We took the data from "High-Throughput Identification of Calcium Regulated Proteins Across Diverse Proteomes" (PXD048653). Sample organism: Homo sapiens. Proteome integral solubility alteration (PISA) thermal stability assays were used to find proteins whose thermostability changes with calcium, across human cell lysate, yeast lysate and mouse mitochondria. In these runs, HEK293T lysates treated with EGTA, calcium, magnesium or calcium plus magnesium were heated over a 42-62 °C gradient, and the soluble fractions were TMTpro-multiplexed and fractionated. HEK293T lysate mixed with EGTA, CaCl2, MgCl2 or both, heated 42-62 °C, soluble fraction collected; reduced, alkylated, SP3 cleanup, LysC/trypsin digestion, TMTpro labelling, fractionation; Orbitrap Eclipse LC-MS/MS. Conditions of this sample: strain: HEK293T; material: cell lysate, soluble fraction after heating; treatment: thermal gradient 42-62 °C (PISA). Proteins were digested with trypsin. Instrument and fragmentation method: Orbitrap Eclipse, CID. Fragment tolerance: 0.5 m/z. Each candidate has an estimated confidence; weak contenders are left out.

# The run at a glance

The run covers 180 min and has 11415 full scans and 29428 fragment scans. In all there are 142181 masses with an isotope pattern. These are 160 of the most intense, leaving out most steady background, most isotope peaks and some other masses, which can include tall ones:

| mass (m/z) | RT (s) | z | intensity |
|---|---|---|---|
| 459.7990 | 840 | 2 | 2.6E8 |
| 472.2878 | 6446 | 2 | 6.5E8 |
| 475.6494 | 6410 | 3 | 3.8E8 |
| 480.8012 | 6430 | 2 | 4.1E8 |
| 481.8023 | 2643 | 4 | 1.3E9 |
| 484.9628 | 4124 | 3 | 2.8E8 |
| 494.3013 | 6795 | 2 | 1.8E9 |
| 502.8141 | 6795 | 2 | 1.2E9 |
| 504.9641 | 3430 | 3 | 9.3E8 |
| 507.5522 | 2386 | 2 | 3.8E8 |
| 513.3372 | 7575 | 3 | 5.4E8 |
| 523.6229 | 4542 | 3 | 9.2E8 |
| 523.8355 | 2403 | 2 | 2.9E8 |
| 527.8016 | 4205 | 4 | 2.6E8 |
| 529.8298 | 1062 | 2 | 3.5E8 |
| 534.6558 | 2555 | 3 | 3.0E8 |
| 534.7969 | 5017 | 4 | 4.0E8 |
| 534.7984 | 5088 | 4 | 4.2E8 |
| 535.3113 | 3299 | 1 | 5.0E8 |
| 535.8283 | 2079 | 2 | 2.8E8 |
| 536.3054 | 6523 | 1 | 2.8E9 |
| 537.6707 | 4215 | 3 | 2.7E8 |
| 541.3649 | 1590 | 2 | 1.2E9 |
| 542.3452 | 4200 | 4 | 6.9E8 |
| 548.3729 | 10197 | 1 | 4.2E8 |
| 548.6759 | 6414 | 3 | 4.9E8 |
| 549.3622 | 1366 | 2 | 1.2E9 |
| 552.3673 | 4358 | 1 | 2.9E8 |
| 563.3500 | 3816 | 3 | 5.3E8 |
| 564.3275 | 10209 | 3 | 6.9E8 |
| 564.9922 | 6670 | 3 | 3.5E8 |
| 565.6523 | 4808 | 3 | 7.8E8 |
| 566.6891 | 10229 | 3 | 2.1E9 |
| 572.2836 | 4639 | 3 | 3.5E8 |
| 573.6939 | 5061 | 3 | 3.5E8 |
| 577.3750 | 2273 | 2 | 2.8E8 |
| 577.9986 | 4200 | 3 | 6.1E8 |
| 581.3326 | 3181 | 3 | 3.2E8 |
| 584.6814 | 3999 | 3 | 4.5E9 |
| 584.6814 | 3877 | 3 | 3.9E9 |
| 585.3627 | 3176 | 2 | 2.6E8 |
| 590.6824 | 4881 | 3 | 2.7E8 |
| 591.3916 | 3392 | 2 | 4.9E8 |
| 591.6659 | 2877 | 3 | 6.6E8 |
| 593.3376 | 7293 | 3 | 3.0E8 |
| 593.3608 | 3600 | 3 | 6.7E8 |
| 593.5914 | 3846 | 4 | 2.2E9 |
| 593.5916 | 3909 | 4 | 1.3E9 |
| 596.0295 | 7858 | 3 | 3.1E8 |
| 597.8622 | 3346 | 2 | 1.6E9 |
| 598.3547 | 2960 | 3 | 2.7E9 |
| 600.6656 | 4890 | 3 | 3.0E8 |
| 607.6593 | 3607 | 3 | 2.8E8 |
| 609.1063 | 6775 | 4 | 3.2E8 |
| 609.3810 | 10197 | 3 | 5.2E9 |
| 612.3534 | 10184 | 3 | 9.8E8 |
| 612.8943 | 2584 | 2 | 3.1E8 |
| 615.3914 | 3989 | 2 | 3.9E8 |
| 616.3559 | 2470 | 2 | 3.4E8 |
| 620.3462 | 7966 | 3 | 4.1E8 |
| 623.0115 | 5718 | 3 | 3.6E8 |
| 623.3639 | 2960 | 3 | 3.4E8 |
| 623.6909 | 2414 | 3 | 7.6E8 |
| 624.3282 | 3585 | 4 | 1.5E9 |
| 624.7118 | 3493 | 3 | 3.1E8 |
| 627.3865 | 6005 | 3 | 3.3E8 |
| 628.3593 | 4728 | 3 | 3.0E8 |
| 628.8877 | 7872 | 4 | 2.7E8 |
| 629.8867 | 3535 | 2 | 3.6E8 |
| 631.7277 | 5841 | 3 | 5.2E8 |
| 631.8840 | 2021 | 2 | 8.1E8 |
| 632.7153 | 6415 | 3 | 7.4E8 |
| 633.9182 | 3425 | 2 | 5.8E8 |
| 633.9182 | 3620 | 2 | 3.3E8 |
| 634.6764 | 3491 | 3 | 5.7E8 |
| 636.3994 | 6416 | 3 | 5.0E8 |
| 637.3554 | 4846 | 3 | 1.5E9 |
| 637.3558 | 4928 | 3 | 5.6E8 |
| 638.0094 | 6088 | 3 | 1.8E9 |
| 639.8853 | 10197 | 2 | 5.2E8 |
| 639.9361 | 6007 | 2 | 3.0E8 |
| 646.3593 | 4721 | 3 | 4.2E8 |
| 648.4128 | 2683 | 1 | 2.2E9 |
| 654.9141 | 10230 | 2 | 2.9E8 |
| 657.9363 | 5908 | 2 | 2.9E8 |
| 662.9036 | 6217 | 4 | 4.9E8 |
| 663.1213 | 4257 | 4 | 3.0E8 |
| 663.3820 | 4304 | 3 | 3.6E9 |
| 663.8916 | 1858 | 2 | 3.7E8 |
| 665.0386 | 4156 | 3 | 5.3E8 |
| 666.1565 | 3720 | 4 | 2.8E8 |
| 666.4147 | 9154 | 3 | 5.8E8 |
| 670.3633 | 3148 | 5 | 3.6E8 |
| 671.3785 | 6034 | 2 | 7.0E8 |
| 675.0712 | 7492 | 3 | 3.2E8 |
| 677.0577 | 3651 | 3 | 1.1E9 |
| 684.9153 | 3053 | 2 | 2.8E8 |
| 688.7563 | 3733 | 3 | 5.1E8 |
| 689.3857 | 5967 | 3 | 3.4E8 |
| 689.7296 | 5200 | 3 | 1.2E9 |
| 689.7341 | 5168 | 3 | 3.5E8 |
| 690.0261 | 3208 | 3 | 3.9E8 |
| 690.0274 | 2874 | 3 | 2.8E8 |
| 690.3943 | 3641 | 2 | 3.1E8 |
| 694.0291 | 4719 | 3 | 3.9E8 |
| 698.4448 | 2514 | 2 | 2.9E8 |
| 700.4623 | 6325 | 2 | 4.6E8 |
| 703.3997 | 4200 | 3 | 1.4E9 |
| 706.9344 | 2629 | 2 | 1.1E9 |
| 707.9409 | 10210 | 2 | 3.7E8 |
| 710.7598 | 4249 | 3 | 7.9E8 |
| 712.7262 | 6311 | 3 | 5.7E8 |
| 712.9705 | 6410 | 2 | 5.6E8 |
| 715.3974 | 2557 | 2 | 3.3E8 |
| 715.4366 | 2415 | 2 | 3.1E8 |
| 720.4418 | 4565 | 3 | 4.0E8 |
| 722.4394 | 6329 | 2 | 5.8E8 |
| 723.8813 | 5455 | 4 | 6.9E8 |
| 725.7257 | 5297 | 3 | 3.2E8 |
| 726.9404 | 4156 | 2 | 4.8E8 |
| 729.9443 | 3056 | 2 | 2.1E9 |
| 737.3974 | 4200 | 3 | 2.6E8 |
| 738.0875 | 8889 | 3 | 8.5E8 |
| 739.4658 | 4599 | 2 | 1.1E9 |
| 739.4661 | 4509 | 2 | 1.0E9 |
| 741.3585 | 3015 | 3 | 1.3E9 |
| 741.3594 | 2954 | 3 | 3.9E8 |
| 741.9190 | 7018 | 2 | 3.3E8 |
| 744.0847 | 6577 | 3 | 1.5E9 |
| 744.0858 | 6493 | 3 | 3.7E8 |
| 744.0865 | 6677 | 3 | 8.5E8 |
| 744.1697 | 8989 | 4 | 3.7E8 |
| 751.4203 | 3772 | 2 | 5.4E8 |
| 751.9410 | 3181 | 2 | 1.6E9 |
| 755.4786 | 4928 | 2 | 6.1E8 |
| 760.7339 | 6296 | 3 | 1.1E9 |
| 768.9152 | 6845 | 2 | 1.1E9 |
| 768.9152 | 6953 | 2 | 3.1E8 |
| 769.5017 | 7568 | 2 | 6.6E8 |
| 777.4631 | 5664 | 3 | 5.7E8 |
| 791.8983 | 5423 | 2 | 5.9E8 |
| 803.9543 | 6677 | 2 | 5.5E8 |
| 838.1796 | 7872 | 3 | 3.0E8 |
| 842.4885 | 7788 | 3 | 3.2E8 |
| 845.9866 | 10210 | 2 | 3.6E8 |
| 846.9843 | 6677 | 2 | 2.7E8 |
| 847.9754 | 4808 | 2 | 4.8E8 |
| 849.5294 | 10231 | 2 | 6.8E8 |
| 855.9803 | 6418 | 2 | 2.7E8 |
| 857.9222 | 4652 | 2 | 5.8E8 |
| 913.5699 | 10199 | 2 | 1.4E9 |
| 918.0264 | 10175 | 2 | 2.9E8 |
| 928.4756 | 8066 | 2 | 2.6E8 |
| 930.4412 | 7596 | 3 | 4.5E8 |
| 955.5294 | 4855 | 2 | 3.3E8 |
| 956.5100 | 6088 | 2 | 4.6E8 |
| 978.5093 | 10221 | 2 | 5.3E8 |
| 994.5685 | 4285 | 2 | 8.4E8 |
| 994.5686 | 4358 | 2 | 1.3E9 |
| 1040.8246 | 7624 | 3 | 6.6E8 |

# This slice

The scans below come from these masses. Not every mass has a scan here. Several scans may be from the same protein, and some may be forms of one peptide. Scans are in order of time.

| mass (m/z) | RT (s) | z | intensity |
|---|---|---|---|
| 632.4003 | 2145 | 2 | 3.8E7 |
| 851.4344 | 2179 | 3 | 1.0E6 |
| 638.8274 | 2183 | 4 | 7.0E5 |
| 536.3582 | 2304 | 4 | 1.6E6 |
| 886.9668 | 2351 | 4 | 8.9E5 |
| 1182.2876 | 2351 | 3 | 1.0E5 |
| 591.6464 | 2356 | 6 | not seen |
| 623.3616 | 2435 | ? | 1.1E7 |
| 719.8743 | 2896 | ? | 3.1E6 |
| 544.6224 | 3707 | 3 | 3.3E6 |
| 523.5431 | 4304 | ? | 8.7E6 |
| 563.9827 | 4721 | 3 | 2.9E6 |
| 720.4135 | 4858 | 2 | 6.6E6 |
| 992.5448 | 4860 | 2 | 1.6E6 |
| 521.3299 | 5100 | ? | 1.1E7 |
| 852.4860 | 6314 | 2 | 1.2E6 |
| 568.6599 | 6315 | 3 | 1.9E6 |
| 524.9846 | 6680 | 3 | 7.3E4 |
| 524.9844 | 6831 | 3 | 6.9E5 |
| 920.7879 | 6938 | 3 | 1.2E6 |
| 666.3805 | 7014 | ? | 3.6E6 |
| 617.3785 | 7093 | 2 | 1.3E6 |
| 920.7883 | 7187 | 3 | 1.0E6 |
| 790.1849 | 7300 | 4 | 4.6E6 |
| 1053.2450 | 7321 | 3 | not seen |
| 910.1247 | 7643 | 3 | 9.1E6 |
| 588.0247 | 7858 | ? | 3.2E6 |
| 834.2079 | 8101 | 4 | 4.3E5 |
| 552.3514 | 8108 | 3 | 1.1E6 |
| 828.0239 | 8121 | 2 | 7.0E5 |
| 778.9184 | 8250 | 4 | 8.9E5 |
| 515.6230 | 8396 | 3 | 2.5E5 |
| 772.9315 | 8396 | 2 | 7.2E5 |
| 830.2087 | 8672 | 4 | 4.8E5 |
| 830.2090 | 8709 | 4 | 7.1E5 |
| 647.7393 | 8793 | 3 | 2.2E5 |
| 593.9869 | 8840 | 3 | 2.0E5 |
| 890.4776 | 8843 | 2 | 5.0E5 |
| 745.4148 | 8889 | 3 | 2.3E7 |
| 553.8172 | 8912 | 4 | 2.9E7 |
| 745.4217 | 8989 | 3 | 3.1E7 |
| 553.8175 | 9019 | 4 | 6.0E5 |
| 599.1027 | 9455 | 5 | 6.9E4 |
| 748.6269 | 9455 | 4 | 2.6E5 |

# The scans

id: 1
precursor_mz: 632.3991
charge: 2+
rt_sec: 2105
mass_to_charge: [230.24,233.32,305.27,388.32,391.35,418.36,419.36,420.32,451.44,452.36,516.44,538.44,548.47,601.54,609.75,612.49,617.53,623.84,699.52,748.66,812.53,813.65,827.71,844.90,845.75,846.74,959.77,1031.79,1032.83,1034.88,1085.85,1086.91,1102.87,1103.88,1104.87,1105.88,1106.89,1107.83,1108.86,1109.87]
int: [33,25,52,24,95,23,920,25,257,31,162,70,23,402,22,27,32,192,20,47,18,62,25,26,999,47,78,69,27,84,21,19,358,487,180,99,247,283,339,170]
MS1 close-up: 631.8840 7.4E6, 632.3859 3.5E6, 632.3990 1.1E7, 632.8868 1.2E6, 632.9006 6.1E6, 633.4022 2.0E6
Possible peptides: {"[TMTpro]-GGPSPLK[TMTpro]": 0.70}
Protein: Adhesion G-protein coupled receptor G1 (ADGRG1, Q9Y653) (or a close relative), if the peptide is right
Peak assignments: 451.44: y(1) | 748.66: y(4) | 845.75: y(5) | 419.36: b(2) | 516.44: b(3) | 813.65: b(6) | 827.71: y(5)-H2O | 391.35: a(2) | 623.84: precursor-H2O^2+ | 420.32: b(2) isotope | 452.36: y(1) isotope | 846.74: y(5) isotope

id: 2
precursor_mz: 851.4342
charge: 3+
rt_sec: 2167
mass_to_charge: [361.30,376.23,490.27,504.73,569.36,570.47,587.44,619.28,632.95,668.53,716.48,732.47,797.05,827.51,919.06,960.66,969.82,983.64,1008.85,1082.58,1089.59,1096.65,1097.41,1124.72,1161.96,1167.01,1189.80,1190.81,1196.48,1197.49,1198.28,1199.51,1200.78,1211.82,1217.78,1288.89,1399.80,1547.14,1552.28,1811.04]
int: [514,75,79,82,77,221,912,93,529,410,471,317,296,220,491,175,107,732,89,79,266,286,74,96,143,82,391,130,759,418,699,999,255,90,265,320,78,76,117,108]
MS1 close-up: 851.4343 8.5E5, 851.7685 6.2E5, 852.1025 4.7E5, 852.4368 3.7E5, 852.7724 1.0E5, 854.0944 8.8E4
Possible peptides: {"[TMTpro]-AK[TMTpro]AEQQAQEDEEPEWR": 0.99}
Protein: RalA-binding protein 1 (RALBP1, Q15311)
Peak assignments: 361.30: y(2) | 490.27: y(3) | 587.44: y(4) | 716.48: y(5) | 960.66: y(7) | 1089.59: y(8) | 1217.78: y(9) | 376.23: b(1) | 1008.85: b(4) | 504.73: b(4)^2+ | 632.95: b(6)^2+ | 668.53: b(7)^2+ | 732.47: b(8)^2+ | 797.05: b(9)^2+ | 919.06: b(11)^2+ | 983.64: b(12)^2+ | 1096.65: b(14)^2+ | 1189.80: b(15)^2+ | 569.36: y(4)-H2O | 570.47: y(4)-NH3 | 827.51: y(6)-H2O | 1399.80: y(11)-NH3

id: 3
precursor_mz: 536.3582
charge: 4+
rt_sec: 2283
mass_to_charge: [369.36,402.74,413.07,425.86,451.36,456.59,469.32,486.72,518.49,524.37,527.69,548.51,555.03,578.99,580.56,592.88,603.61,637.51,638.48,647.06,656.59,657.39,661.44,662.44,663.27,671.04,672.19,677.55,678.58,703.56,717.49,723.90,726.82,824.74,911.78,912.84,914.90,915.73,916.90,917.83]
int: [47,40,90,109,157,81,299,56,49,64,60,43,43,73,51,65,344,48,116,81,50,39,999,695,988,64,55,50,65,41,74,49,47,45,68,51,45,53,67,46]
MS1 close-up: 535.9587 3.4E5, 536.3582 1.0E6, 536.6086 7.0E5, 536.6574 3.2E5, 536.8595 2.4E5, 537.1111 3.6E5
Possible peptides: {"[TMTpro]-K[TMTpro]LSPPQK[TMTpro]K[TMTpro]": 0.98}
Protein: Protein phosphatase 1 regulatory subunit 14C (PPP1R14C, Q8TAE6)
Peak assignments: 451.36: y(1) | 555.03: y(4)^2+ | 603.61: y(5)^2+ | 647.06: y(6)^2+ | 703.56: y(7)^2+ | 425.86: b(2)^2+ or y(6)-H2O^3+ | 469.32: b(3)^2+ or y(7)^3+

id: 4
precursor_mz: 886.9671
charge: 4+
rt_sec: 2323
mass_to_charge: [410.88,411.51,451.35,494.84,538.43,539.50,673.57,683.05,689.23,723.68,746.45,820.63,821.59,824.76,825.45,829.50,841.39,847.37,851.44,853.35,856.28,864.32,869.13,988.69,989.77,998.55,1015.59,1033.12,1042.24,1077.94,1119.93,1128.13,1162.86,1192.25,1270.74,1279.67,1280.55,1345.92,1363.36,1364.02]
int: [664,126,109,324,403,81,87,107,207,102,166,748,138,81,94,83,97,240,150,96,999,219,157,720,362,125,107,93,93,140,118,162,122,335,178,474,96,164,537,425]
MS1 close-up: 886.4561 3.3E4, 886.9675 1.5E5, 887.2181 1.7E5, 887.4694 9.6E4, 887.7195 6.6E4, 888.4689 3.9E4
Possible peptides: {"[TMTpro]-TEIK[TMTpro]EEEDQPSTSATQSSPAPGQSK[TMTpro]": 0.99}
Protein: Histone acetyltransferase p300 (EP300, Q09472)
Peak assignments: 451.35: y(1) | 538.43: y(2) | 723.68: y(4) | 820.63: y(5) | 410.88: y(5)^2+ | 988.69: y(7) | 494.84: y(7)^2+ | 1162.86: y(9) | 856.28: b(9)^2+ | 1042.24: b(13)^2+ | 1077.94: b(14)^2+ | 1128.13: b(15)^2+ | 1192.25: b(16)^2+ | 1363.36: b(20)^2+ | 1033.12: b(13)-H2O^2+ | 998.55: b(12)^2+ or y(23)-H2O^3+ | 539.50: y(2) isotope | 821.59: y(5) isotope | 989.77: y(7) isotope

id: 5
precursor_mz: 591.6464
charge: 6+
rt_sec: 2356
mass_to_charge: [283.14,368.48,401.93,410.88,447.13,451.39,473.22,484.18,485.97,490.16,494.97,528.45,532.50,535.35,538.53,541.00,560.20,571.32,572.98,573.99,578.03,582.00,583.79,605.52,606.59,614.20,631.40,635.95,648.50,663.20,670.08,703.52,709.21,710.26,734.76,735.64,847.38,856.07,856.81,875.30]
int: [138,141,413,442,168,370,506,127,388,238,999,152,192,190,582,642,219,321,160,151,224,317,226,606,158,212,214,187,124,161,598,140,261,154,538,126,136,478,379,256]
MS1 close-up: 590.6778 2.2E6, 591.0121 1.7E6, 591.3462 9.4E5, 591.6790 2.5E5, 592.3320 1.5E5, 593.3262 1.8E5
The same neutral mass as scan 4, in a different charge state. The peaks in common include scan 4's b(9)^2+, y(1), y(2), y(5)^2+ and y(7)^2+.
Possible peptides: {"[TMTpro]-TEIK[TMTpro]EEEDQPSTSATQSSPAPGQSK[TMTpro]": 0.99}
Protein: Histone acetyltransferase p300 (EP300, Q09472)
Peak assignments: 451.39: y(1) | 538.53: y(2) | 410.88: y(5)^2+ | 494.97: y(7)^2+ | 582.00: y(9)^2+ | 535.35: b(2) | 541.00: b(4)^2+ | 605.52: b(5)^2+ | 670.08: b(6)^2+ | 734.76: b(7)^2+ | 856.07: b(9)^2+ | 648.50: b(3) or y(3)-H2O

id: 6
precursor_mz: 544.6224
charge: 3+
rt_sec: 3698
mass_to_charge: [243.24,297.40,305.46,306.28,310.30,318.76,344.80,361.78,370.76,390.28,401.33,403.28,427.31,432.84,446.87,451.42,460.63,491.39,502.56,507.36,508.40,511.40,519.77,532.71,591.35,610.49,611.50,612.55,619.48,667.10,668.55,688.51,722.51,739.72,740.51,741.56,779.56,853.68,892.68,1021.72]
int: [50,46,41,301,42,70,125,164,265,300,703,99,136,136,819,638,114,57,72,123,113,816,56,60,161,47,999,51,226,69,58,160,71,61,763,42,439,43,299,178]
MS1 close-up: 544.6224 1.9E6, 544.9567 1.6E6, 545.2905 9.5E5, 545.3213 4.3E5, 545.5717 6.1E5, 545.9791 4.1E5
Possible peptides: {"[TMTpro]-WQC[Carbamidomethyl]IEC[Carbamidomethyl]K[TMTpro]": 0.99}
Protein: Zinc finger protein neuro-d4 (DPF1, Q92782) (or a close relative)
Peak assignments: 451.42: y(1) | 611.50: y(2) | 306.28: y(2)^2+ | 740.51: y(3) | 370.76: y(3)^2+ | 853.68: y(4) | 427.31: y(4)^2+ | 507.36: y(5)^2+ | 491.39: b(1) | 619.48: b(2) | 310.30: b(2)^2+ | 779.56: b(3) | 892.68: b(4) | 446.87: b(4)^2+ | 1021.72: b(5) | 511.40: b(5)^2+ | 591.35: b(6)^2+ | 722.51: y(3)-H2O | 502.56: b(5)-H2O^2+ | 612.55: y(2) isotope | 741.56: y(3) isotope

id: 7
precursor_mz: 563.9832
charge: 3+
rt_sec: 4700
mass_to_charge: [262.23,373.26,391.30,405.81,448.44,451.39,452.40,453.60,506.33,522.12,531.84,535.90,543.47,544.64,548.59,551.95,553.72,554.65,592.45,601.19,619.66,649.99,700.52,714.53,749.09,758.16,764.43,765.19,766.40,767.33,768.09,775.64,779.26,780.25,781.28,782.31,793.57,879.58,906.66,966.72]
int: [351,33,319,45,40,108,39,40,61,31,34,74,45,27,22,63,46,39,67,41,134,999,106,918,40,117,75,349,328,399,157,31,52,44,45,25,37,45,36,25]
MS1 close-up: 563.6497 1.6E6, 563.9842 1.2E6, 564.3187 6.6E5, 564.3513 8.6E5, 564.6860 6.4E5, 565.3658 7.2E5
Possible peptides: {"[TMTpro]-RVYSLFLDESR via the M+1 peak": 0.99}
Protein: RuvB-like 2 (RUVBL2, Q9Y230)
Peak assignments: 262.23: y(2) | 391.30: y(3) | 506.33: y(4) | 879.58: y(7) | 966.72: y(8) | 405.81: b(4)^2+ | 535.90: b(6)^2+ | 592.45: b(7)^2+ | 649.99: b(8)^2+ | 714.53: b(9)^2+ | 758.16: b(10)^2+ | 373.26: y(3)-H2O | 543.47: b(2)-NH3 | 793.57: b(4)-NH3 | 906.66: b(5)-NH3

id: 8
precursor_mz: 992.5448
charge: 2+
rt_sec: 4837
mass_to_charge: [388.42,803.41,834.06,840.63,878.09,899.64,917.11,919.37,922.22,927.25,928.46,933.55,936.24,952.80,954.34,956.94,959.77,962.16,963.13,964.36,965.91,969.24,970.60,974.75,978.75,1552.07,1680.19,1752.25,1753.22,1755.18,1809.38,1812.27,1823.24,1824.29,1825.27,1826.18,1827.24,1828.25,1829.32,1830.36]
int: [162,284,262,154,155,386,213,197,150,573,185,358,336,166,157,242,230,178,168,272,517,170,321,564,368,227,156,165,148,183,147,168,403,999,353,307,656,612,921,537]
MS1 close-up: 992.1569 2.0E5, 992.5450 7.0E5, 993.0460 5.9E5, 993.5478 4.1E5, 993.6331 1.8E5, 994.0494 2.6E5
Possible peptides: unidentified

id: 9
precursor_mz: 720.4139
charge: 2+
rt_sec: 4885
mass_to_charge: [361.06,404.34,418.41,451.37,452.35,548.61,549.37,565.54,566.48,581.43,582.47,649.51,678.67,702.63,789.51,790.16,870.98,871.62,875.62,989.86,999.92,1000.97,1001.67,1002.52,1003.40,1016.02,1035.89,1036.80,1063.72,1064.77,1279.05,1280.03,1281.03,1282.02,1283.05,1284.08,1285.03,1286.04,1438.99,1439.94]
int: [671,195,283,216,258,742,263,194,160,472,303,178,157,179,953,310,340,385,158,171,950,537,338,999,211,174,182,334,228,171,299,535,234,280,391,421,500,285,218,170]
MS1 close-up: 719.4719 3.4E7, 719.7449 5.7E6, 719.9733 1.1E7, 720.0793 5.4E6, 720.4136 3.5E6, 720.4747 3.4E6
Possible peptides: no reliable match

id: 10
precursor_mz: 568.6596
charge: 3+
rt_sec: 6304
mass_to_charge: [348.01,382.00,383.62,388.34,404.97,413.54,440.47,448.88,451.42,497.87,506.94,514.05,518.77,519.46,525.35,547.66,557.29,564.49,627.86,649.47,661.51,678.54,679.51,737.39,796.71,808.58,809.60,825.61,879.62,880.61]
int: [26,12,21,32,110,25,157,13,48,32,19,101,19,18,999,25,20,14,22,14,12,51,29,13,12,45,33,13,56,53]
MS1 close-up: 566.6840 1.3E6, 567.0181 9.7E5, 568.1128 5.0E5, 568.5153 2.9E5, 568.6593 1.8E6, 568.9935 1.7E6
Possible peptides: {"[TMTpro]-SMDVAAFNK[TMTpro]I": 0.99}
Protein: Elongation factor 1-beta (EEF1B2, P24534)
Peak assignments: 678.54: y(3) | 413.54: y(4)^2+ | 404.97: b(5)^2+ | 879.62: b(6) | 440.47: b(6)^2+ | 514.05: b(7)^2+ | 679.51: y(3) isotope

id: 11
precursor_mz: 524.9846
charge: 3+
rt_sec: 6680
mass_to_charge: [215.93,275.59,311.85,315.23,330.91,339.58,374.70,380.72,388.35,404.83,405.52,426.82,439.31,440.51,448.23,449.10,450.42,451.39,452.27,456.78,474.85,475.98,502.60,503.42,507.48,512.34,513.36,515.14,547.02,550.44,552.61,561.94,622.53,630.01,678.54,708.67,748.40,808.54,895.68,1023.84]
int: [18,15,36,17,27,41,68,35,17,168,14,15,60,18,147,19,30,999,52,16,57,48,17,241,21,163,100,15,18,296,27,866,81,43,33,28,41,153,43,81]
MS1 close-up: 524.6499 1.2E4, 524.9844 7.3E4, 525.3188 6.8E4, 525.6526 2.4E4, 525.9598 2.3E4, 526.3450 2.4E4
Possible peptides: {"[TMTpro]-LGFWSQVK[TMTpro]": 0.99}
Protein: Protein arginine N-methyltransferase 6 (PRMT6, Q96LA8)
Peak assignments: 451.39: y(1) | 550.44: y(2) | 678.54: y(3) | 622.53: b(3) | 808.54: b(4) | 404.83: b(4)^2+ | 895.68: b(5) | 448.23: b(5)^2+ | 512.34: b(6)^2+ | 561.94: b(7)^2+ | 439.31: b(5)-H2O^2+ | 503.42: b(6)-H2O^2+ | 452.27: y(1) isotope

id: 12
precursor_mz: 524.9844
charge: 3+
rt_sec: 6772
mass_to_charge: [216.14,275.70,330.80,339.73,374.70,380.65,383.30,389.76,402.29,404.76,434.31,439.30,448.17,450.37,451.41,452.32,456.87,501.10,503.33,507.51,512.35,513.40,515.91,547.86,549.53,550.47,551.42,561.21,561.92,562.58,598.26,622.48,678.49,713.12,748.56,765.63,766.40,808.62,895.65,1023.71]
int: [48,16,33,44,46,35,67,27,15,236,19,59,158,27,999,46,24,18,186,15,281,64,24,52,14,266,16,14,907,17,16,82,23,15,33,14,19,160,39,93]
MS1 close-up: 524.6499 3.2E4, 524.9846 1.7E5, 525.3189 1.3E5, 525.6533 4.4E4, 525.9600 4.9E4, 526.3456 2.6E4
The same precursor as scan 11, but 2 min later. Shared peaks include scan 11's b(4)^2+, b(5), b(5)^2+, b(6)^2+, b(7)^2+, y(1), y(2) and y(3).
Possible peptides: {"[TMTpro]-LGFWSQVK[TMTpro]": 0.99}
Protein: Protein arginine N-methyltransferase 6 (PRMT6, Q96LA8)
Peak assignments: 451.41: y(1) | 550.47: y(2) | 678.49: y(3) | 765.63: y(4) | 383.30: y(4)^2+ | 622.48: b(3) | 808.62: b(4) | 404.76: b(4)^2+ | 895.65: b(5) | 448.17: b(5)^2+ | 1023.71: b(6) | 512.35: b(6)^2+ | 561.92: b(7)^2+ | 748.56: y(4)-NH3 | 439.30: b(5)-H2O^2+ | 503.33: b(6)-H2O^2+ | 452.32: y(1) isotope | 551.42: y(2) isotope

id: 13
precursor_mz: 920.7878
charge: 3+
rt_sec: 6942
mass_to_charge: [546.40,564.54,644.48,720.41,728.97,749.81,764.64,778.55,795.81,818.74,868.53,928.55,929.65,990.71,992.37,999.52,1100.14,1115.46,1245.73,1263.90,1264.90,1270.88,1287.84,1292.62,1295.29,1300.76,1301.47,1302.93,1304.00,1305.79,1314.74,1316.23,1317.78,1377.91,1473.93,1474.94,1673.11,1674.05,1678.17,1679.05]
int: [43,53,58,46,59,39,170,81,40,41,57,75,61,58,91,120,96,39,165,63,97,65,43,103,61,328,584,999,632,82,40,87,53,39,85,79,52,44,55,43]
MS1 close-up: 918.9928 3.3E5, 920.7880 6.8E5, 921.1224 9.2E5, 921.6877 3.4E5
Possible peptides: {"[TMTpro]-GTWERPGGAAPLGYDFW[Dioxidation]YQPR": 0.40}
Protein: Methanethiol oxidase (SELENBP1, Q13228), if the peptide is right
Peak assignments: 928.55: y(6) | 1263.90: y(9) | 1473.93: y(11) | 1673.11: y(14) | 992.37: y(17)^2+ | 778.55: b(4) | 1287.84: b(10) | 644.48: b(10)^2+ | 749.81: b(12)^2+ | 990.71: b(16)^2+ | 546.40: y(4)-NH3 | 1270.88: b(10)-NH3 | 1474.94: y(11) isotope | 1674.05: y(14) isotope

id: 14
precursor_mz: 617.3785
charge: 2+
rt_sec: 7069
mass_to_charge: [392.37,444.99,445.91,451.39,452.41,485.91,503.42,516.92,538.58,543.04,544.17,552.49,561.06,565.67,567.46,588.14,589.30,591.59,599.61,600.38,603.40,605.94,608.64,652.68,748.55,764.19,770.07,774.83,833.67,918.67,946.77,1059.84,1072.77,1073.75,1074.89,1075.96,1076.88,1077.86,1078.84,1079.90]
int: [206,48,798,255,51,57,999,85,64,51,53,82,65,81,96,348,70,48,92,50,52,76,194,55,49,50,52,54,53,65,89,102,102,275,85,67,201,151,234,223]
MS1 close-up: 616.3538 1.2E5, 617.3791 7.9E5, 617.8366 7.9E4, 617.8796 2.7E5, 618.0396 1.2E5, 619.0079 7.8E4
Possible peptides: none found

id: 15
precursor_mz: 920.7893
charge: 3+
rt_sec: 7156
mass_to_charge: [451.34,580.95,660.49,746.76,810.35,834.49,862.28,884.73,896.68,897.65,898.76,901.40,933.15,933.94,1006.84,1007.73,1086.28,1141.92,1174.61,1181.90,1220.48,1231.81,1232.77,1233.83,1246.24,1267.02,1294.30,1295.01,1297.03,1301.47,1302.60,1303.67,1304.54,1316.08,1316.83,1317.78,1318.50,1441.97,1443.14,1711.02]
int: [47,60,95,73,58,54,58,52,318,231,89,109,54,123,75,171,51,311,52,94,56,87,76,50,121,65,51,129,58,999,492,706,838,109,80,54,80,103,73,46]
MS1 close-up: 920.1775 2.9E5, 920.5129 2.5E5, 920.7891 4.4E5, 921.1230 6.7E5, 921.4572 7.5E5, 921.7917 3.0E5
Possible peptides: {"[TMTpro]-GTW[Dioxidation]ERPGGAAPLGYDFWYQPR": 0.35}
Protein: Methanethiol oxidase (SELENBP1, Q13228), if the peptide is right
Peak assignments: 896.68: y(6) | 1174.61: y(8) | 1231.81: y(9) | 1441.97: y(11) | 810.35: b(4) | 660.49: b(10)^2+ | 933.15: b(15)^2+ | 1006.84: b(16)^2+ | 897.65: y(6) isotope | 1232.77: y(9) isotope | 1443.14: y(11) isotope

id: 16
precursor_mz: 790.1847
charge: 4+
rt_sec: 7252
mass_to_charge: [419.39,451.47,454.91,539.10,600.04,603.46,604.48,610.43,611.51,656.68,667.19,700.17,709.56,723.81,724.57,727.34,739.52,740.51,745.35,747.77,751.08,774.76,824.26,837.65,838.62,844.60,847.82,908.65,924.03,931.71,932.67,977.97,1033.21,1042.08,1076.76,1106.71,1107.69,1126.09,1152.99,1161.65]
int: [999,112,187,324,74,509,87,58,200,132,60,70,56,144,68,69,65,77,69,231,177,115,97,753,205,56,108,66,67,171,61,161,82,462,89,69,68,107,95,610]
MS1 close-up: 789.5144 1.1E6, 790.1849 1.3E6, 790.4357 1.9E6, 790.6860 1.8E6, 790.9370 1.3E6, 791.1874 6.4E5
Possible peptides: {"[TMTpro]-AQVPGSSPGLLSLSLNQQPAAPEC[Carbamidomethyl]K[TMTpro]": 0.99}
Protein: THO complex subunit 6 (THOC6, Q86W42)
Peak assignments: 451.47: y(1) | 611.51: y(2) | 740.51: y(3) | 837.65: y(4) | 419.39: y(4)^2+ | 908.65: y(5) | 454.91: y(5)^2+ | 1076.76: y(7) | 539.10: y(7)^2+ | 667.19: y(9)^2+ | 824.26: y(12)^2+ | 924.03: y(14)^2+ | 603.46: b(3) | 844.60: b(6) | 931.71: b(7) | 656.68: b(11)^2+ | 700.17: b(12)^2+ | 977.97: b(17)^2+ | 1126.09: b(20)^2+ | 739.52: b(5)-H2O | 747.77: b(13)-H2O^2+ | 847.82: b(15)-H2O^2+ | 604.48: b(3) isotope | 838.62: y(4) isotope | 932.67: b(7) isotope

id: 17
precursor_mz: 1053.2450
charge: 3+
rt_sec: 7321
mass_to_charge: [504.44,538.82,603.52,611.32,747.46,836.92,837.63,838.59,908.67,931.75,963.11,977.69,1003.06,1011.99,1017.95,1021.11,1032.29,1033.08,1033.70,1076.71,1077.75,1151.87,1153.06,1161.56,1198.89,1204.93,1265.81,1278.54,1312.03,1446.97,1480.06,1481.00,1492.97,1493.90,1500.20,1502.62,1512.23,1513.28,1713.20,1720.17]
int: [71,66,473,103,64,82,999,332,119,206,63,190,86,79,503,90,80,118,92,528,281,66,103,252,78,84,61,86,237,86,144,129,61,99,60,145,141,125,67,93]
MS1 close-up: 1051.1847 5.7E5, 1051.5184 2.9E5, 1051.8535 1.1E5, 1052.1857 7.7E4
Same neutral mass as scan 16, in a different charge state. Recurring here: scan 16's b(3), b(7), b(17)^2+, y(4), y(5), y(7) and y(7)^2+.
Possible peptides: {"[TMTpro]-AQVPGSSPGLLSLSLNQQPAAPEC[Carbamidomethyl]K[TMTpro]": 0.99}
Protein: THO complex subunit 6 (THOC6, Q86W42)
Peak assignments: 837.63: y(4) | 908.67: y(5) | 1076.71: y(7) | 538.82: y(7)^2+ | 1204.93: y(8) | 1446.97: y(10) | 1278.54: y(22)^2+ | 504.44: b(2) | 603.52: b(3) | 931.75: b(7) | 1198.89: b(10) | 1312.03: b(11) | 977.69: b(17)^2+ | 1161.56: b(21)^2+ | 747.46: b(13)-H2O^2+ | 838.59: y(4) isotope | 1077.75: y(7) isotope

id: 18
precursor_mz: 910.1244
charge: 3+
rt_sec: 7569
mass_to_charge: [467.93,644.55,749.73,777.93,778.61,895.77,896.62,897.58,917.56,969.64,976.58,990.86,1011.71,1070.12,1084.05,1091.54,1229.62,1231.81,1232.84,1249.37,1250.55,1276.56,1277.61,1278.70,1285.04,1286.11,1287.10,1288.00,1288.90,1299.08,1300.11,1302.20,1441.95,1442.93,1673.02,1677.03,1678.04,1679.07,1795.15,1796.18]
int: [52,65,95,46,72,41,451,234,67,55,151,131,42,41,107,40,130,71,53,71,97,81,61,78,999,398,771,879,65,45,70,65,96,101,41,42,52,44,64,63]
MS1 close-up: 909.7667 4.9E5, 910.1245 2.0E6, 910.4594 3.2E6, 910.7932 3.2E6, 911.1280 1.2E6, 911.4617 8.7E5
Possible peptides: {"[TMTpro]-GTWERPGGAAPLGYDFWYQPR": 0.90}
Protein: Methanethiol oxidase (SELENBP1, Q13228)
Peak assignments: 896.62: y(6) | 1011.71: y(7) | 1231.81: y(9) | 1441.95: y(11) | 1795.15: y(16) | 778.61: b(4) | 467.93: b(5)^2+ | 1288.00: b(10) | 644.55: b(10)^2+ | 990.86: b(16)^2+ | 749.73: y(5) or b(12)^2+ | 897.58: y(6) isotope | 1232.84: y(9) isotope | 1288.90: b(10) isotope | 1442.93: y(11) isotope | 1796.18: y(16) isotope

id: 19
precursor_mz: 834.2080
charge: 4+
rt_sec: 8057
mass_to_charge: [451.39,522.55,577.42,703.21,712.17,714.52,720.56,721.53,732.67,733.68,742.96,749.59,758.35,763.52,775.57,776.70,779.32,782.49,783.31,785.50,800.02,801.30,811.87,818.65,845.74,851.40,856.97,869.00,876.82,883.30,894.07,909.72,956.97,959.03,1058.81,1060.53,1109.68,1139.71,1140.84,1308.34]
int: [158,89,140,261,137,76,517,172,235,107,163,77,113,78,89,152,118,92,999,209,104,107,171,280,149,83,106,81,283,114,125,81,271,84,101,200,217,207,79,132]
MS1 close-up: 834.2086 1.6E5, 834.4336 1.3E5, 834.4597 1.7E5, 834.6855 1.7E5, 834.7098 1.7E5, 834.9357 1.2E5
Possible peptides: {"[TMTpro]-IM[Oxidation]VGSTDDPSVFSLPDSK[TMTpro]LPGDK[TMTpro]": 0.90}
Protein: 5'-AMP-activated protein kinase subunit beta-2 (PRKAB2, O43741)
Peak assignments: 451.39: y(1) | 720.56: y(4) | 783.31: y(9)^2+ | 883.30: y(11)^2+ | 956.97: y(12)^2+ | 732.67: y(15)^3+ | 909.72: b(6) | 1139.71: b(8) | 712.17: b(11)^2+ | 785.50: b(12)^2+ | 776.70: b(12)-H2O^2+ | 876.82: b(14)-H2O^2+ | 1140.84: b(8) isotope

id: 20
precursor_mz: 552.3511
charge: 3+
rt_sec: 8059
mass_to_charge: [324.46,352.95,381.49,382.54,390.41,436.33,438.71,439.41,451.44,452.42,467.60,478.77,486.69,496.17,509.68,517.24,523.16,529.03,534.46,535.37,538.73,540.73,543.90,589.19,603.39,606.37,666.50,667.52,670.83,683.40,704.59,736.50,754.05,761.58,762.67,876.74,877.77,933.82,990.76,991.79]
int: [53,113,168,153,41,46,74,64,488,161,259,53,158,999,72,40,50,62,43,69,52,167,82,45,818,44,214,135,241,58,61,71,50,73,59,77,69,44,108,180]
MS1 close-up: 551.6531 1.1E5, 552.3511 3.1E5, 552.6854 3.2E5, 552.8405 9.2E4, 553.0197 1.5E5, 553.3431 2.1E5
Possible peptides: {"[TMTpro]-TIFPLGGLTK[TMTpro]": 0.99}
Protein: Mitochondrial tRNA-specific 2-thiouridylase 1 (TRMU, O75648)
Peak assignments: 451.44: y(1) | 390.41: y(5)^2+ | 666.50: b(3) | 876.74: b(5) | 933.82: b(6) | 467.60: b(6)^2+ | 990.76: b(7) | 496.17: b(7)^2+ | 534.46: y(2)-H2O | 535.37: y(2)-NH3 | 704.59: y(4)-H2O | 761.58: y(5)-H2O | 381.49: y(5)-H2O^2+ | 452.42: y(1) isotope

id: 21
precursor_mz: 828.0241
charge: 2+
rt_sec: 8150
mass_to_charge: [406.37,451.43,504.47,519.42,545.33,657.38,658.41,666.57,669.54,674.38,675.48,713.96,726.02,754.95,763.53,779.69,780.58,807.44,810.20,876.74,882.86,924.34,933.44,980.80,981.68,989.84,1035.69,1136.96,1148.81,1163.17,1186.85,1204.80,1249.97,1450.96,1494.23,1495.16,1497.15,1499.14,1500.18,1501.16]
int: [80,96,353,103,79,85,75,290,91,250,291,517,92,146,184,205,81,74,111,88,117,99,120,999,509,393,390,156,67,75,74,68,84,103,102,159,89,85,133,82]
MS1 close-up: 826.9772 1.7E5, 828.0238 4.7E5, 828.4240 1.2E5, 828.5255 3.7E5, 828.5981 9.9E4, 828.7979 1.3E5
The same neutral mass as scan 20, in a different charge state, but 2 min later. The peaks in common include scan 20's b(3), b(5) and y(1).
Possible peptides: {"[TMTpro]-TIFPLGGLTK[TMTpro]": 0.99}
Protein: Mitochondrial tRNA-specific 2-thiouridylase 1 (TRMU, O75648)
Peak assignments: 451.43: y(1) | 779.69: y(5) | 989.84: y(7) | 1136.96: y(8) | 1249.97: y(9) | 406.37: b(1) | 519.42: b(2) | 666.57: b(3) | 763.53: b(4) | 876.74: b(5) | 1204.80: b(9) | 1186.85: b(9)-H2O | 780.58: y(5) isotope

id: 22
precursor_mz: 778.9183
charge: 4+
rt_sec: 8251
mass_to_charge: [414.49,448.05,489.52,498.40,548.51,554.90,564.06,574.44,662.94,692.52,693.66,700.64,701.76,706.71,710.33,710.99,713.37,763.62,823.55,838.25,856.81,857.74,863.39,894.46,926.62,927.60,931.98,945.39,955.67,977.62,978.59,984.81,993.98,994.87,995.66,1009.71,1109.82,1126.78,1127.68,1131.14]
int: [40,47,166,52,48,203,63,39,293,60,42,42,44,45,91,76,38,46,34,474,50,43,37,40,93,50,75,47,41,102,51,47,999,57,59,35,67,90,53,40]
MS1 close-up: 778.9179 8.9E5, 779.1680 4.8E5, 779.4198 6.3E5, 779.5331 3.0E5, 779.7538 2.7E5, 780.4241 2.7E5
Possible peptides: {"[TMTpro]-WSNMATMPTLPETQAGIK[TMTpro]EEIR via the M+1 peak": 0.90}
Protein: RalA-binding protein 1 (RALBP1, Q15311)
Peak assignments: 838.25: y(12)^2+ | 945.39: y(14)^2+ | 993.98: y(15)^2+ | 692.52: b(3) | 823.55: b(4) | 995.66: b(6) | 1126.78: b(7) | 977.62: b(6)-H2O | 662.94: y(15)^3+ or b(9)^2+ | 1127.68: b(7) isotope

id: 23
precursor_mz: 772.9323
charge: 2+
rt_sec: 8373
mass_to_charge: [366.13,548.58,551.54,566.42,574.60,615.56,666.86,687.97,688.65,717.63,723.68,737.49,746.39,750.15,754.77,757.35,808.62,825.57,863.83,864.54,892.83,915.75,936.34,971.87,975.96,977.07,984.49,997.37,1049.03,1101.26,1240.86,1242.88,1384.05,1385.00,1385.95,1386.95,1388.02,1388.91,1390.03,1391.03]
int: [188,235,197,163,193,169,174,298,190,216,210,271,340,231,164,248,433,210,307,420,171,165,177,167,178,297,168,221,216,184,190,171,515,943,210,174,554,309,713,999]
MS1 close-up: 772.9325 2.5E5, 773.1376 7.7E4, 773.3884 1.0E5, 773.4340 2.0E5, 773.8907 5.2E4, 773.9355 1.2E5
Possible peptides: {"[TMTpro]-GWFLYTLGQR": 0.90}
Protein: Mitochondrial tRNA-specific 2-thiouridylase 1 (TRMU, O75648)
Peak assignments: 574.60: y(5) | 737.49: y(6) | 548.58: b(2) | 808.62: b(4) | 971.87: b(5) | 1242.88: b(8)

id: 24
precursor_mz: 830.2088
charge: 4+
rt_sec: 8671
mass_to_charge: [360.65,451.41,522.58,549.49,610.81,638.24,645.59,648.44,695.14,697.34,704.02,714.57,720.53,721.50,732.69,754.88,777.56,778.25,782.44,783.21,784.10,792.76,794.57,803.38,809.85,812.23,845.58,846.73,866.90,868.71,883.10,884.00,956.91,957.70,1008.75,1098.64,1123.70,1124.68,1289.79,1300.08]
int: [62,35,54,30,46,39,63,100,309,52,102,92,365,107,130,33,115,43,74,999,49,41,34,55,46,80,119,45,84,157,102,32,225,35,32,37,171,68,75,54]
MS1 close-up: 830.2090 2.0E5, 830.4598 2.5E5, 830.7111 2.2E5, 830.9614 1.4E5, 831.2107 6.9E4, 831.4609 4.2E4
Against scan 19, this peptide measures about 16.00 Da lighter. Recurring here: scan 19's y(1), y(4), y(9)^2+, y(11)^2+, y(12)^2+ and y(15)^3+. Moved by the same mass, divided by the ion's charge: scan 19's b(8) to 1123.70, b(11)^2+ to 704.02, b(12)^2+ to 777.56.
Possible peptides: {"[TMTpro]-IMVGSTDDPSVFSLPDSK[TMTpro]LPGDK[TMTpro]": 0.90}
Protein: 5'-AMP-activated protein kinase subunit beta-2 (PRKAB2, O43741)
Peak assignments: 451.41: y(1) | 720.53: y(4) | 783.21: y(9)^2+ | 883.10: y(11)^2+ | 956.91: y(12)^2+ | 638.24: y(12)^3+ | 732.69: y(15)^3+ | 648.44: b(3) | 1008.75: b(7) | 1123.70: b(8) | 704.02: b(11)^2+ | 777.56: b(12)^2+ | 1300.08: b(19)^2+ | 1289.79: b(10)-H2O | 695.14: b(11)-H2O^2+ | 812.23: b(13)-H2O^2+ | 868.71: b(14)-H2O^2+ | 721.50: y(4) isotope | 1124.68: b(8) isotope

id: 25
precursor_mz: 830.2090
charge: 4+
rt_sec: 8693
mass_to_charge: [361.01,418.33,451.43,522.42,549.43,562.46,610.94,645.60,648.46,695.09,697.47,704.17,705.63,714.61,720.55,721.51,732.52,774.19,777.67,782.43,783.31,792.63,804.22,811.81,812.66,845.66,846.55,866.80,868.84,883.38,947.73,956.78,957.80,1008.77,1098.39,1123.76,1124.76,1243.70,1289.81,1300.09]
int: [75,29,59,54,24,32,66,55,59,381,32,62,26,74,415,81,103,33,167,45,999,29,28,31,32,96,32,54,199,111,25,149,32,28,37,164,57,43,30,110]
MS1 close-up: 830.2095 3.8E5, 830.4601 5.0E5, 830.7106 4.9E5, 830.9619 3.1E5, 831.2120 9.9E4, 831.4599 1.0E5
The same precursor as scan 24 and at about the same time. Shared peaks include that scan's b(12)^2+, b(19)^2+, y(1), y(4), y(9)^2+, y(11)^2+, y(12)^2+ and y(15)^3+.
Possible peptides: {"[TMTpro]-IMVGSTDDPSVFSLPDSK[TMTpro]LPGDK[TMTpro]": 0.99}
Protein: 5'-AMP-activated protein kinase subunit beta-2 (PRKAB2, O43741)
Peak assignments: 451.43: y(1) | 720.55: y(4) | 361.01: y(4)^2+ | 783.31: y(9)^2+ | 883.38: y(11)^2+ | 956.78: y(12)^2+ | 1098.39: y(15)^2+ | 732.52: y(15)^3+ | 418.33: b(1) | 648.46: b(3) | 705.63: b(4) | 792.63: b(5) | 1008.77: b(7) | 1123.76: b(8) | 704.17: b(11)^2+ | 777.67: b(12)^2+ | 1300.09: b(19)^2+ | 947.73: y(12)-H2O^2+ | 1289.81: b(10)-H2O | 695.09: b(11)-H2O^2+ | 868.84: b(14)-H2O^2+ | 721.51: y(4) isotope | 1124.76: b(8) isotope

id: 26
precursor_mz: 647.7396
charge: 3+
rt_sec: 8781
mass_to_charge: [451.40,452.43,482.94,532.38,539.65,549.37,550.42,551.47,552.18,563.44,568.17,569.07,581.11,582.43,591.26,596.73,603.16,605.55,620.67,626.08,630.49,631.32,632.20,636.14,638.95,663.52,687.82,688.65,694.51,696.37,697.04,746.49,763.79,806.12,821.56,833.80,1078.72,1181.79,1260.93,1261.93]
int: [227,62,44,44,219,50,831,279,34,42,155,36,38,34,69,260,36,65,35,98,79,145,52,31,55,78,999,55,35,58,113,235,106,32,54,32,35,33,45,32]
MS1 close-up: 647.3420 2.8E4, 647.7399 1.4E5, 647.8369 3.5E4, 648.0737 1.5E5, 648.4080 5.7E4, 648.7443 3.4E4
Possible peptides: {"[TMTpro]-LTGQLFLGGSIVK[TMTpro]": 0.90}
Protein: Methanethiol oxidase (SELENBP1, Q13228)
Peak assignments: 451.40: y(1) | 550.42: y(2) | 663.52: y(3) | 482.94: b(6)^2+ | 539.65: b(7)^2+ | 568.17: b(8)^2+ | 596.73: b(9)^2+ | 696.37: b(11)^2+ | 532.38: y(2)-H2O | 687.82: b(11)-H2O^2+ | 631.32: b(10)-H2O^2+ or b(10)-NH3^2+ | 452.43: y(1) isotope | 551.47: y(2) isotope

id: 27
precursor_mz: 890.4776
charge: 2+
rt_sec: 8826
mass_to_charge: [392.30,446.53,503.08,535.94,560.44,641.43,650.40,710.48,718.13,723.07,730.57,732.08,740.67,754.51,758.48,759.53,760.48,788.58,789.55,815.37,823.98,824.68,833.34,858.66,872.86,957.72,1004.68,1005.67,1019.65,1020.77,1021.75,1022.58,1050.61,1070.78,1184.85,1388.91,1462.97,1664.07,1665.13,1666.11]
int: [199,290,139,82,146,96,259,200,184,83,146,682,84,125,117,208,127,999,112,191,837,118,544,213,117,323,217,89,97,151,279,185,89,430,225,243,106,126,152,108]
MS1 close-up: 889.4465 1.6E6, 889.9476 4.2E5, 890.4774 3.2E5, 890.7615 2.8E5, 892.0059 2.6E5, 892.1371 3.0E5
Possible peptides: {"[TMTpro]-SPAGLQVLNDYLAD": 0.99}
Protein: Elongation factor 1-beta (EEF1B2, P24534)
Peak assignments: 710.48: y(6) | 1050.61: y(9) | 1388.91: y(13) | 392.30: b(1) | 560.44: b(3) | 730.57: b(5) | 858.66: b(6) | 957.72: b(7) | 1070.78: b(8) | 1184.85: b(9) | 1462.97: b(11)

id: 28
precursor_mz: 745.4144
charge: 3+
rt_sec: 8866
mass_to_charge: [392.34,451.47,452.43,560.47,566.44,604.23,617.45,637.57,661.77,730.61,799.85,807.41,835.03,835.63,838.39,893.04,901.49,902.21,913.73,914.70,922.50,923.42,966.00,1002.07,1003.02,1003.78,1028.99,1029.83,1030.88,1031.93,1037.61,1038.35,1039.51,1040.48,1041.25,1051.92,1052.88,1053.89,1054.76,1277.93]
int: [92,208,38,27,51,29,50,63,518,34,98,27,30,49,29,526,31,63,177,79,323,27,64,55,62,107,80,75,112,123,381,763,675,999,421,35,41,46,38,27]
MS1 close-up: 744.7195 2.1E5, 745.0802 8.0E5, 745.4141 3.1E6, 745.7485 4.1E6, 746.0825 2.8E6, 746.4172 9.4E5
Possible peptides: {"[TMTpro]-SPAGLQVLNDYLADK[TMTpro] with a sodium ion in place of a proton (+21.982 Da); the site is not settled": 0.40}
Protein: Elongation factor 1-beta (EEF1B2, P24534), if the peptide is right
Peak assignments: 451.47: y(1) | 566.44: y(2) | 637.57: y(3) | 913.73: y(5) | 922.50: y(14)^2+ | 392.34: b(1) | 560.47: b(3) | 617.45: b(4) | 730.61: b(5) | 661.77: b(10)^2+ | 799.85: b(12)^2+ | 835.03: b(13)^2+ | 452.43: y(1) isotope | 914.70: y(5) isotope

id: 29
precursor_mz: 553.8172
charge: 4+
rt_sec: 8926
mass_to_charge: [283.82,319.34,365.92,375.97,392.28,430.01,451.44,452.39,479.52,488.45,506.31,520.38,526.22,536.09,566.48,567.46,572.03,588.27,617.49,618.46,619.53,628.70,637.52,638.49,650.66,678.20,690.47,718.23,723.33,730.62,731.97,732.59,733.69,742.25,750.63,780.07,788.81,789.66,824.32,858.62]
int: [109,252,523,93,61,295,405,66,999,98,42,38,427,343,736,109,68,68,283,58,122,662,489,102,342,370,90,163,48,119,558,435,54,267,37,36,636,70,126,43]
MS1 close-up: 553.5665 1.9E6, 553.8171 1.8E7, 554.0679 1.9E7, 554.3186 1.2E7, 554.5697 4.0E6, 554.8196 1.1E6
Relative to scan 27, this peptide measures about 432.30 Da heavier. Recurring here: that scan's b(1), b(5) and b(6).
Possible peptides: {"[TMTpro]-SPAGLQVLNDYLADK[TMTpro]": 0.99}
Protein: Elongation factor 1-beta (EEF1B2, P24534)
Peak assignments: 451.44: y(1) | 566.48: y(2) | 283.82: y(2)^2+ | 637.52: y(3) | 319.34: y(3)^2+ | 750.63: y(4) | 375.97: y(4)^2+ | 572.03: y(7)^2+ | 628.70: y(8)^2+ | 678.20: y(9)^2+ | 742.25: y(10)^2+ | 392.28: b(1) | 617.49: b(4) | 730.62: b(5) | 858.62: b(6) | 430.01: b(6)^2+ | 479.52: b(7)^2+ | 536.09: b(8)^2+ | 650.66: b(10)^2+ | 731.97: b(11)^2+ | 788.81: b(12)^2+ | 824.32: b(13)^2+ | 619.53: y(3)-H2O or y(8)-H2O^2+ | 452.39: y(1) isotope | 567.46: y(2) isotope | 618.46: b(4) isotope | 638.49: y(3) isotope

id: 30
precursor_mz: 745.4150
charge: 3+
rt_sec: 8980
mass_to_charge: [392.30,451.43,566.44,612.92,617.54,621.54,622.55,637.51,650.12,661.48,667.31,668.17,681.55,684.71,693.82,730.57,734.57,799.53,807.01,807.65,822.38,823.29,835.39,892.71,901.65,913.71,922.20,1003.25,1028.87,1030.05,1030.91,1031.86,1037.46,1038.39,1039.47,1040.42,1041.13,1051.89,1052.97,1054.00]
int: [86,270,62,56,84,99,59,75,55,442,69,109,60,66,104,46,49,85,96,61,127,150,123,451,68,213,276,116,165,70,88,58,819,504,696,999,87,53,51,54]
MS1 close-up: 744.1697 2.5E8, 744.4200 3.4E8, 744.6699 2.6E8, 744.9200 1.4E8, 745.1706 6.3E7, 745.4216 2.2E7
Possible peptides: {"[TMTpro]-SPAGLQVLNDYLADK[TMTpro] with a sodium ion in place of a proton (+21.982 Da) (unlocalised)": 0.40}
Protein: Elongation factor 1-beta (EEF1B2, P24534), if the peptide is right
Peak assignments: 451.43: y(1) | 566.44: y(2) | 637.51: y(3) | 913.71: y(5) | 922.20: y(14)^2+ | 392.30: b(1) | 617.54: b(4) | 730.57: b(5) | 661.48: b(10)^2+ | 799.53: b(12)^2+ | 835.39: b(13)^2+ | 892.71: b(14)^2+

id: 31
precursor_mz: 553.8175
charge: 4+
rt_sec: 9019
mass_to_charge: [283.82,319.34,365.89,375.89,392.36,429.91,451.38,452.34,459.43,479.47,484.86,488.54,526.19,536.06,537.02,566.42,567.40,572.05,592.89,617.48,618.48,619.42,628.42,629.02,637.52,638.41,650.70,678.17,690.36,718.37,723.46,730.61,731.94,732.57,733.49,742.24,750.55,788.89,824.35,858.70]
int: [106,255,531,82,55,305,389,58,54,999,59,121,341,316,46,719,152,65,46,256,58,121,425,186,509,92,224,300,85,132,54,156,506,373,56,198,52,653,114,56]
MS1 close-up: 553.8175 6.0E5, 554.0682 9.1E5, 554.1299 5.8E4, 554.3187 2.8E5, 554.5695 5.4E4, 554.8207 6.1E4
Same precursor as scan 29, but 2 min later. Recurring here: scan 29's y(3), y(3)^2+, y(4), y(4)^2+, y(7)^2+, y(8)^2+, y(9)^2+ and y(10)^2+.
Possible peptides: {"[TMTpro]-SPAGLQVLNDYLADK[TMTpro]": 0.99}
Protein: Elongation factor 1-beta (EEF1B2, P24534)
Peak assignments: 451.38: y(1) | 566.42: y(2) | 283.82: y(2)^2+ | 637.52: y(3) | 319.34: y(3)^2+ | 750.55: y(4) | 375.89: y(4)^2+ | 572.05: y(7)^2+ | 628.42: y(8)^2+ | 678.17: y(9)^2+ | 742.24: y(10)^2+ | 392.36: b(1) | 617.48: b(4) | 730.61: b(5) | 858.70: b(6) | 479.47: b(7)^2+ | 536.06: b(8)^2+ | 592.89: b(9)^2+ | 650.70: b(10)^2+ | 731.94: b(11)^2+ | 788.89: b(12)^2+ | 824.35: b(13)^2+ | 619.42: y(8)-H2O^2+ or y(3)-H2O | 452.34: y(1) isotope | 567.40: y(2) isotope | 618.48: b(4) isotope | 638.41: y(3) isotope

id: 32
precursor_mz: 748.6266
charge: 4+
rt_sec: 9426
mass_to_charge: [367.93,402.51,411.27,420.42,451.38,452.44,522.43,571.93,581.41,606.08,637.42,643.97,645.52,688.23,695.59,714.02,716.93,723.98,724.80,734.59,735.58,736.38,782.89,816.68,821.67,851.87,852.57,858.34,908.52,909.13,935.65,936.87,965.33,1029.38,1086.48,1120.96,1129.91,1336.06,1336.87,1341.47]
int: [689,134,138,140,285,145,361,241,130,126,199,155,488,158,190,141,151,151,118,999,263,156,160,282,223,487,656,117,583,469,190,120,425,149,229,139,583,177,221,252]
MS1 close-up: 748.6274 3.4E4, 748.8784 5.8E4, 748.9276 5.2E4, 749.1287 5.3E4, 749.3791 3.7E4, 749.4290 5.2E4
Possible peptides: {"[TMTpro]-DMHYYQSC[Carbamidomethyl]LEAILQNSPDAK[TMTpro]": 0.99}
Protein: Ras-related GTP-binding protein A (RRAGA, Q7L523) (or a close relative)
Peak assignments: 451.38: y(1) | 522.43: y(2) | 637.42: y(3) | 734.59: y(4) | 367.93: y(4)^2+ | 821.67: y(5) | 411.27: y(5)^2+ | 935.65: y(6) | 645.52: y(9)^2+ | 858.34: y(19)^3+ | 420.42: b(1) | 571.93: b(6)^2+ | 695.59: b(8)^2+ | 816.68: b(10)^2+ | 851.87: b(11)^2+ | 908.52: b(12)^2+ | 965.33: b(13)^2+ | 1029.38: b(14)^2+ | 1086.48: b(15)^2+ | 1129.91: b(16)^2+ | 1120.96: b(16)-H2O^2+ or b(16)-NH3^2+ | 735.58: y(4) isotope

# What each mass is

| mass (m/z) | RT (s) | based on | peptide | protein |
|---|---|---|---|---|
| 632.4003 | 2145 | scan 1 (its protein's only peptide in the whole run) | [TMTpro]-GGPSPLK[TMTpro] (uncertain) | ADGRG1 (or a close relative), if the peptide is right (rests on one peptide) |
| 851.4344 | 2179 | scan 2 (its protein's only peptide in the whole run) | [TMTpro]-AK[TMTpro]AEQQAQEDEEPEWR | RALBP1 (rests on one peptide) |
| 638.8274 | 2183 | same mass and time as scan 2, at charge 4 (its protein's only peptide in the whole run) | [TMTpro]-AK[TMTpro]AEQQAQEDEEPEWR | RALBP1 (rests on one peptide) |
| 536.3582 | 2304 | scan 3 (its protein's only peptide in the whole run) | [TMTpro]-K[TMTpro]LSPPQK[TMTpro]K[TMTpro] | PPP1R14C (rests on one peptide) |
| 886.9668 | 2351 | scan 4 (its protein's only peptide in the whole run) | [TMTpro]-TEIK[TMTpro]EEEDQPSTSATQSSPAPGQSK[TMTpro] | EP300 (rests on one peptide) |
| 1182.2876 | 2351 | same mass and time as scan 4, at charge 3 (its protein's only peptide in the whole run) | [TMTpro]-TEIK[TMTpro]EEEDQPSTSATQSSPAPGQSK[TMTpro] | EP300 (rests on one peptide) |
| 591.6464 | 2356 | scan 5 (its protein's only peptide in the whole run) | [TMTpro]-TEIK[TMTpro]EEEDQPSTSATQSSPAPGQSK[TMTpro] | EP300 (rests on one peptide) |
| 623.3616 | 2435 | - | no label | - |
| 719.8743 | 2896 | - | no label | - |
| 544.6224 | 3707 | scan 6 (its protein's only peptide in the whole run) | [TMTpro]-WQC[Carbamidomethyl]IEC[Carbamidomethyl]K[TMTpro] | DPF1 (or a close relative) (rests on one peptide) |
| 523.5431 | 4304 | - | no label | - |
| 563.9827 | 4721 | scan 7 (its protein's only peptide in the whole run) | [TMTpro]-RVYSLFLDESR via the M+1 peak | RUVBL2 (rests on one peptide) |
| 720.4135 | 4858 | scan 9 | no label | - |
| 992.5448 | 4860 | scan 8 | no label | - |
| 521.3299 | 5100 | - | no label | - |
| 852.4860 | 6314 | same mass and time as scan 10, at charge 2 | [TMTpro]-SMDVAAFNK[TMTpro]I | EEF1B2 |
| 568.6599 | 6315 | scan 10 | [TMTpro]-SMDVAAFNK[TMTpro]I | EEF1B2 |
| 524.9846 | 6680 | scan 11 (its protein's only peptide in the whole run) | [TMTpro]-LGFWSQVK[TMTpro] | PRMT6 (rests on one peptide) |
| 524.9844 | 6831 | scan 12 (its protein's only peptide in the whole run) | [TMTpro]-LGFWSQVK[TMTpro] | PRMT6 (rests on one peptide) |
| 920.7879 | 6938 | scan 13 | [TMTpro]-GTWERPGGAAPLGYDFW[Dioxidation]YQPR (only a guess) | SELENBP1, if the peptide is right |
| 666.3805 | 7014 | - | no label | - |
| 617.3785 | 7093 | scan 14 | no label | - |
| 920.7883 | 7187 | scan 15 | [TMTpro]-GTW[Dioxidation]ERPGGAAPLGYDFWYQPR (only a guess) | SELENBP1, if the peptide is right |
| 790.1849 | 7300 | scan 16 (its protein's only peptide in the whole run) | [TMTpro]-AQVPGSSPGLLSLSLNQQPAAPEC[Carbamidomethyl]K[TMTpro] | THOC6 (rests on one peptide) |
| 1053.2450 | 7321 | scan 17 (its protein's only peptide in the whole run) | [TMTpro]-AQVPGSSPGLLSLSLNQQPAAPEC[Carbamidomethyl]K[TMTpro] | THOC6 (rests on one peptide) |
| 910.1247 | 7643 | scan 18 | [TMTpro]-GTWERPGGAAPLGYDFWYQPR | SELENBP1 |
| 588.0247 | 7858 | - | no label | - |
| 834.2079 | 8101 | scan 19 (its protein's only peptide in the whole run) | [TMTpro]-IM[Oxidation]VGSTDDPSVFSLPDSK[TMTpro]LPGDK[TMTpro] | PRKAB2 (rests on one peptide) |
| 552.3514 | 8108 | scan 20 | [TMTpro]-TIFPLGGLTK[TMTpro] | TRMU |
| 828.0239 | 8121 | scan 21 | [TMTpro]-TIFPLGGLTK[TMTpro] | TRMU |
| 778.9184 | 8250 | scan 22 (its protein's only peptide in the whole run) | [TMTpro]-WSNMATMPTLPETQAGIK[TMTpro]EEIR via the M+1 peak | RALBP1 (rests on one peptide) |
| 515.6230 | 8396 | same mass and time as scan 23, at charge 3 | [TMTpro]-GWFLYTLGQR | TRMU |
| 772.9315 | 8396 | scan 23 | [TMTpro]-GWFLYTLGQR | TRMU |
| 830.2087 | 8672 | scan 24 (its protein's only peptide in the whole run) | [TMTpro]-IMVGSTDDPSVFSLPDSK[TMTpro]LPGDK[TMTpro] | PRKAB2 (rests on one peptide) |
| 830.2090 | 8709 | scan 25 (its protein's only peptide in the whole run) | [TMTpro]-IMVGSTDDPSVFSLPDSK[TMTpro]LPGDK[TMTpro] | PRKAB2 (rests on one peptide) |
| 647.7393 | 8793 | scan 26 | [TMTpro]-LTGQLFLGGSIVK[TMTpro] | SELENBP1 |
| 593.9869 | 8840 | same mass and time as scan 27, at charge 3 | [TMTpro]-SPAGLQVLNDYLAD | EEF1B2 |
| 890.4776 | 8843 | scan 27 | [TMTpro]-SPAGLQVLNDYLAD | EEF1B2 |
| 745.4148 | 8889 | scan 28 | [TMTpro]-SPAGLQVLNDYLADK[TMTpro] plus a sodium ion in place of a proton (+21.982 Da), site not determined (only a guess) | EEF1B2, if the peptide is right |
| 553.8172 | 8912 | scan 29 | [TMTpro]-SPAGLQVLNDYLADK[TMTpro] | EEF1B2 |
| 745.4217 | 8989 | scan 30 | [TMTpro]-SPAGLQVLNDYLADK[TMTpro] with a sodium ion in place of a proton (+21.982 Da) (unlocalised) (only a guess) | EEF1B2, if the peptide is right |
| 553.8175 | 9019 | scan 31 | [TMTpro]-SPAGLQVLNDYLADK[TMTpro] | EEF1B2 |
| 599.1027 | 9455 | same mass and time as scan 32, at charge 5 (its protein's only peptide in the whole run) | [TMTpro]-DMHYYQSC[Carbamidomethyl]LEAILQNSPDAK[TMTpro] | RRAGA (or a close relative) (rests on one peptide) |
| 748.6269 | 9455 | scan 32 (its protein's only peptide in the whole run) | [TMTpro]-DMHYYQSC[Carbamidomethyl]LEAILQNSPDAK[TMTpro] | RRAGA (or a close relative) (rests on one peptide) |

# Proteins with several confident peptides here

- Scans 2 and 22: 2 peptides of RalA-binding protein 1 (RALBP1, Q15311). These scans cover residues 382-403 and 599-614 of its 655 residues.
- Scans 10, 27, 29 and 31: 3 peptides of Elongation factor 1-beta (EEF1B2, P24534). These scans cover residues 8-22 and 216-225 of its 225 residues. Scans 28 and 30 may belong here too.
- Scans 18 and 26: 2 peptides of Methanethiol oxidase (SELENBP1, Q13228). These scans cover residues 175-195 and 345-357 of its 472 residues. Scans 13 and 15 may belong here too.
- Scans 20, 21 and 23: 2 peptides of Mitochondrial tRNA-specific 2-thiouridylase 1 (TRMU, O75648). These scans cover residues 188-197 and 258-267 of its 421 residues.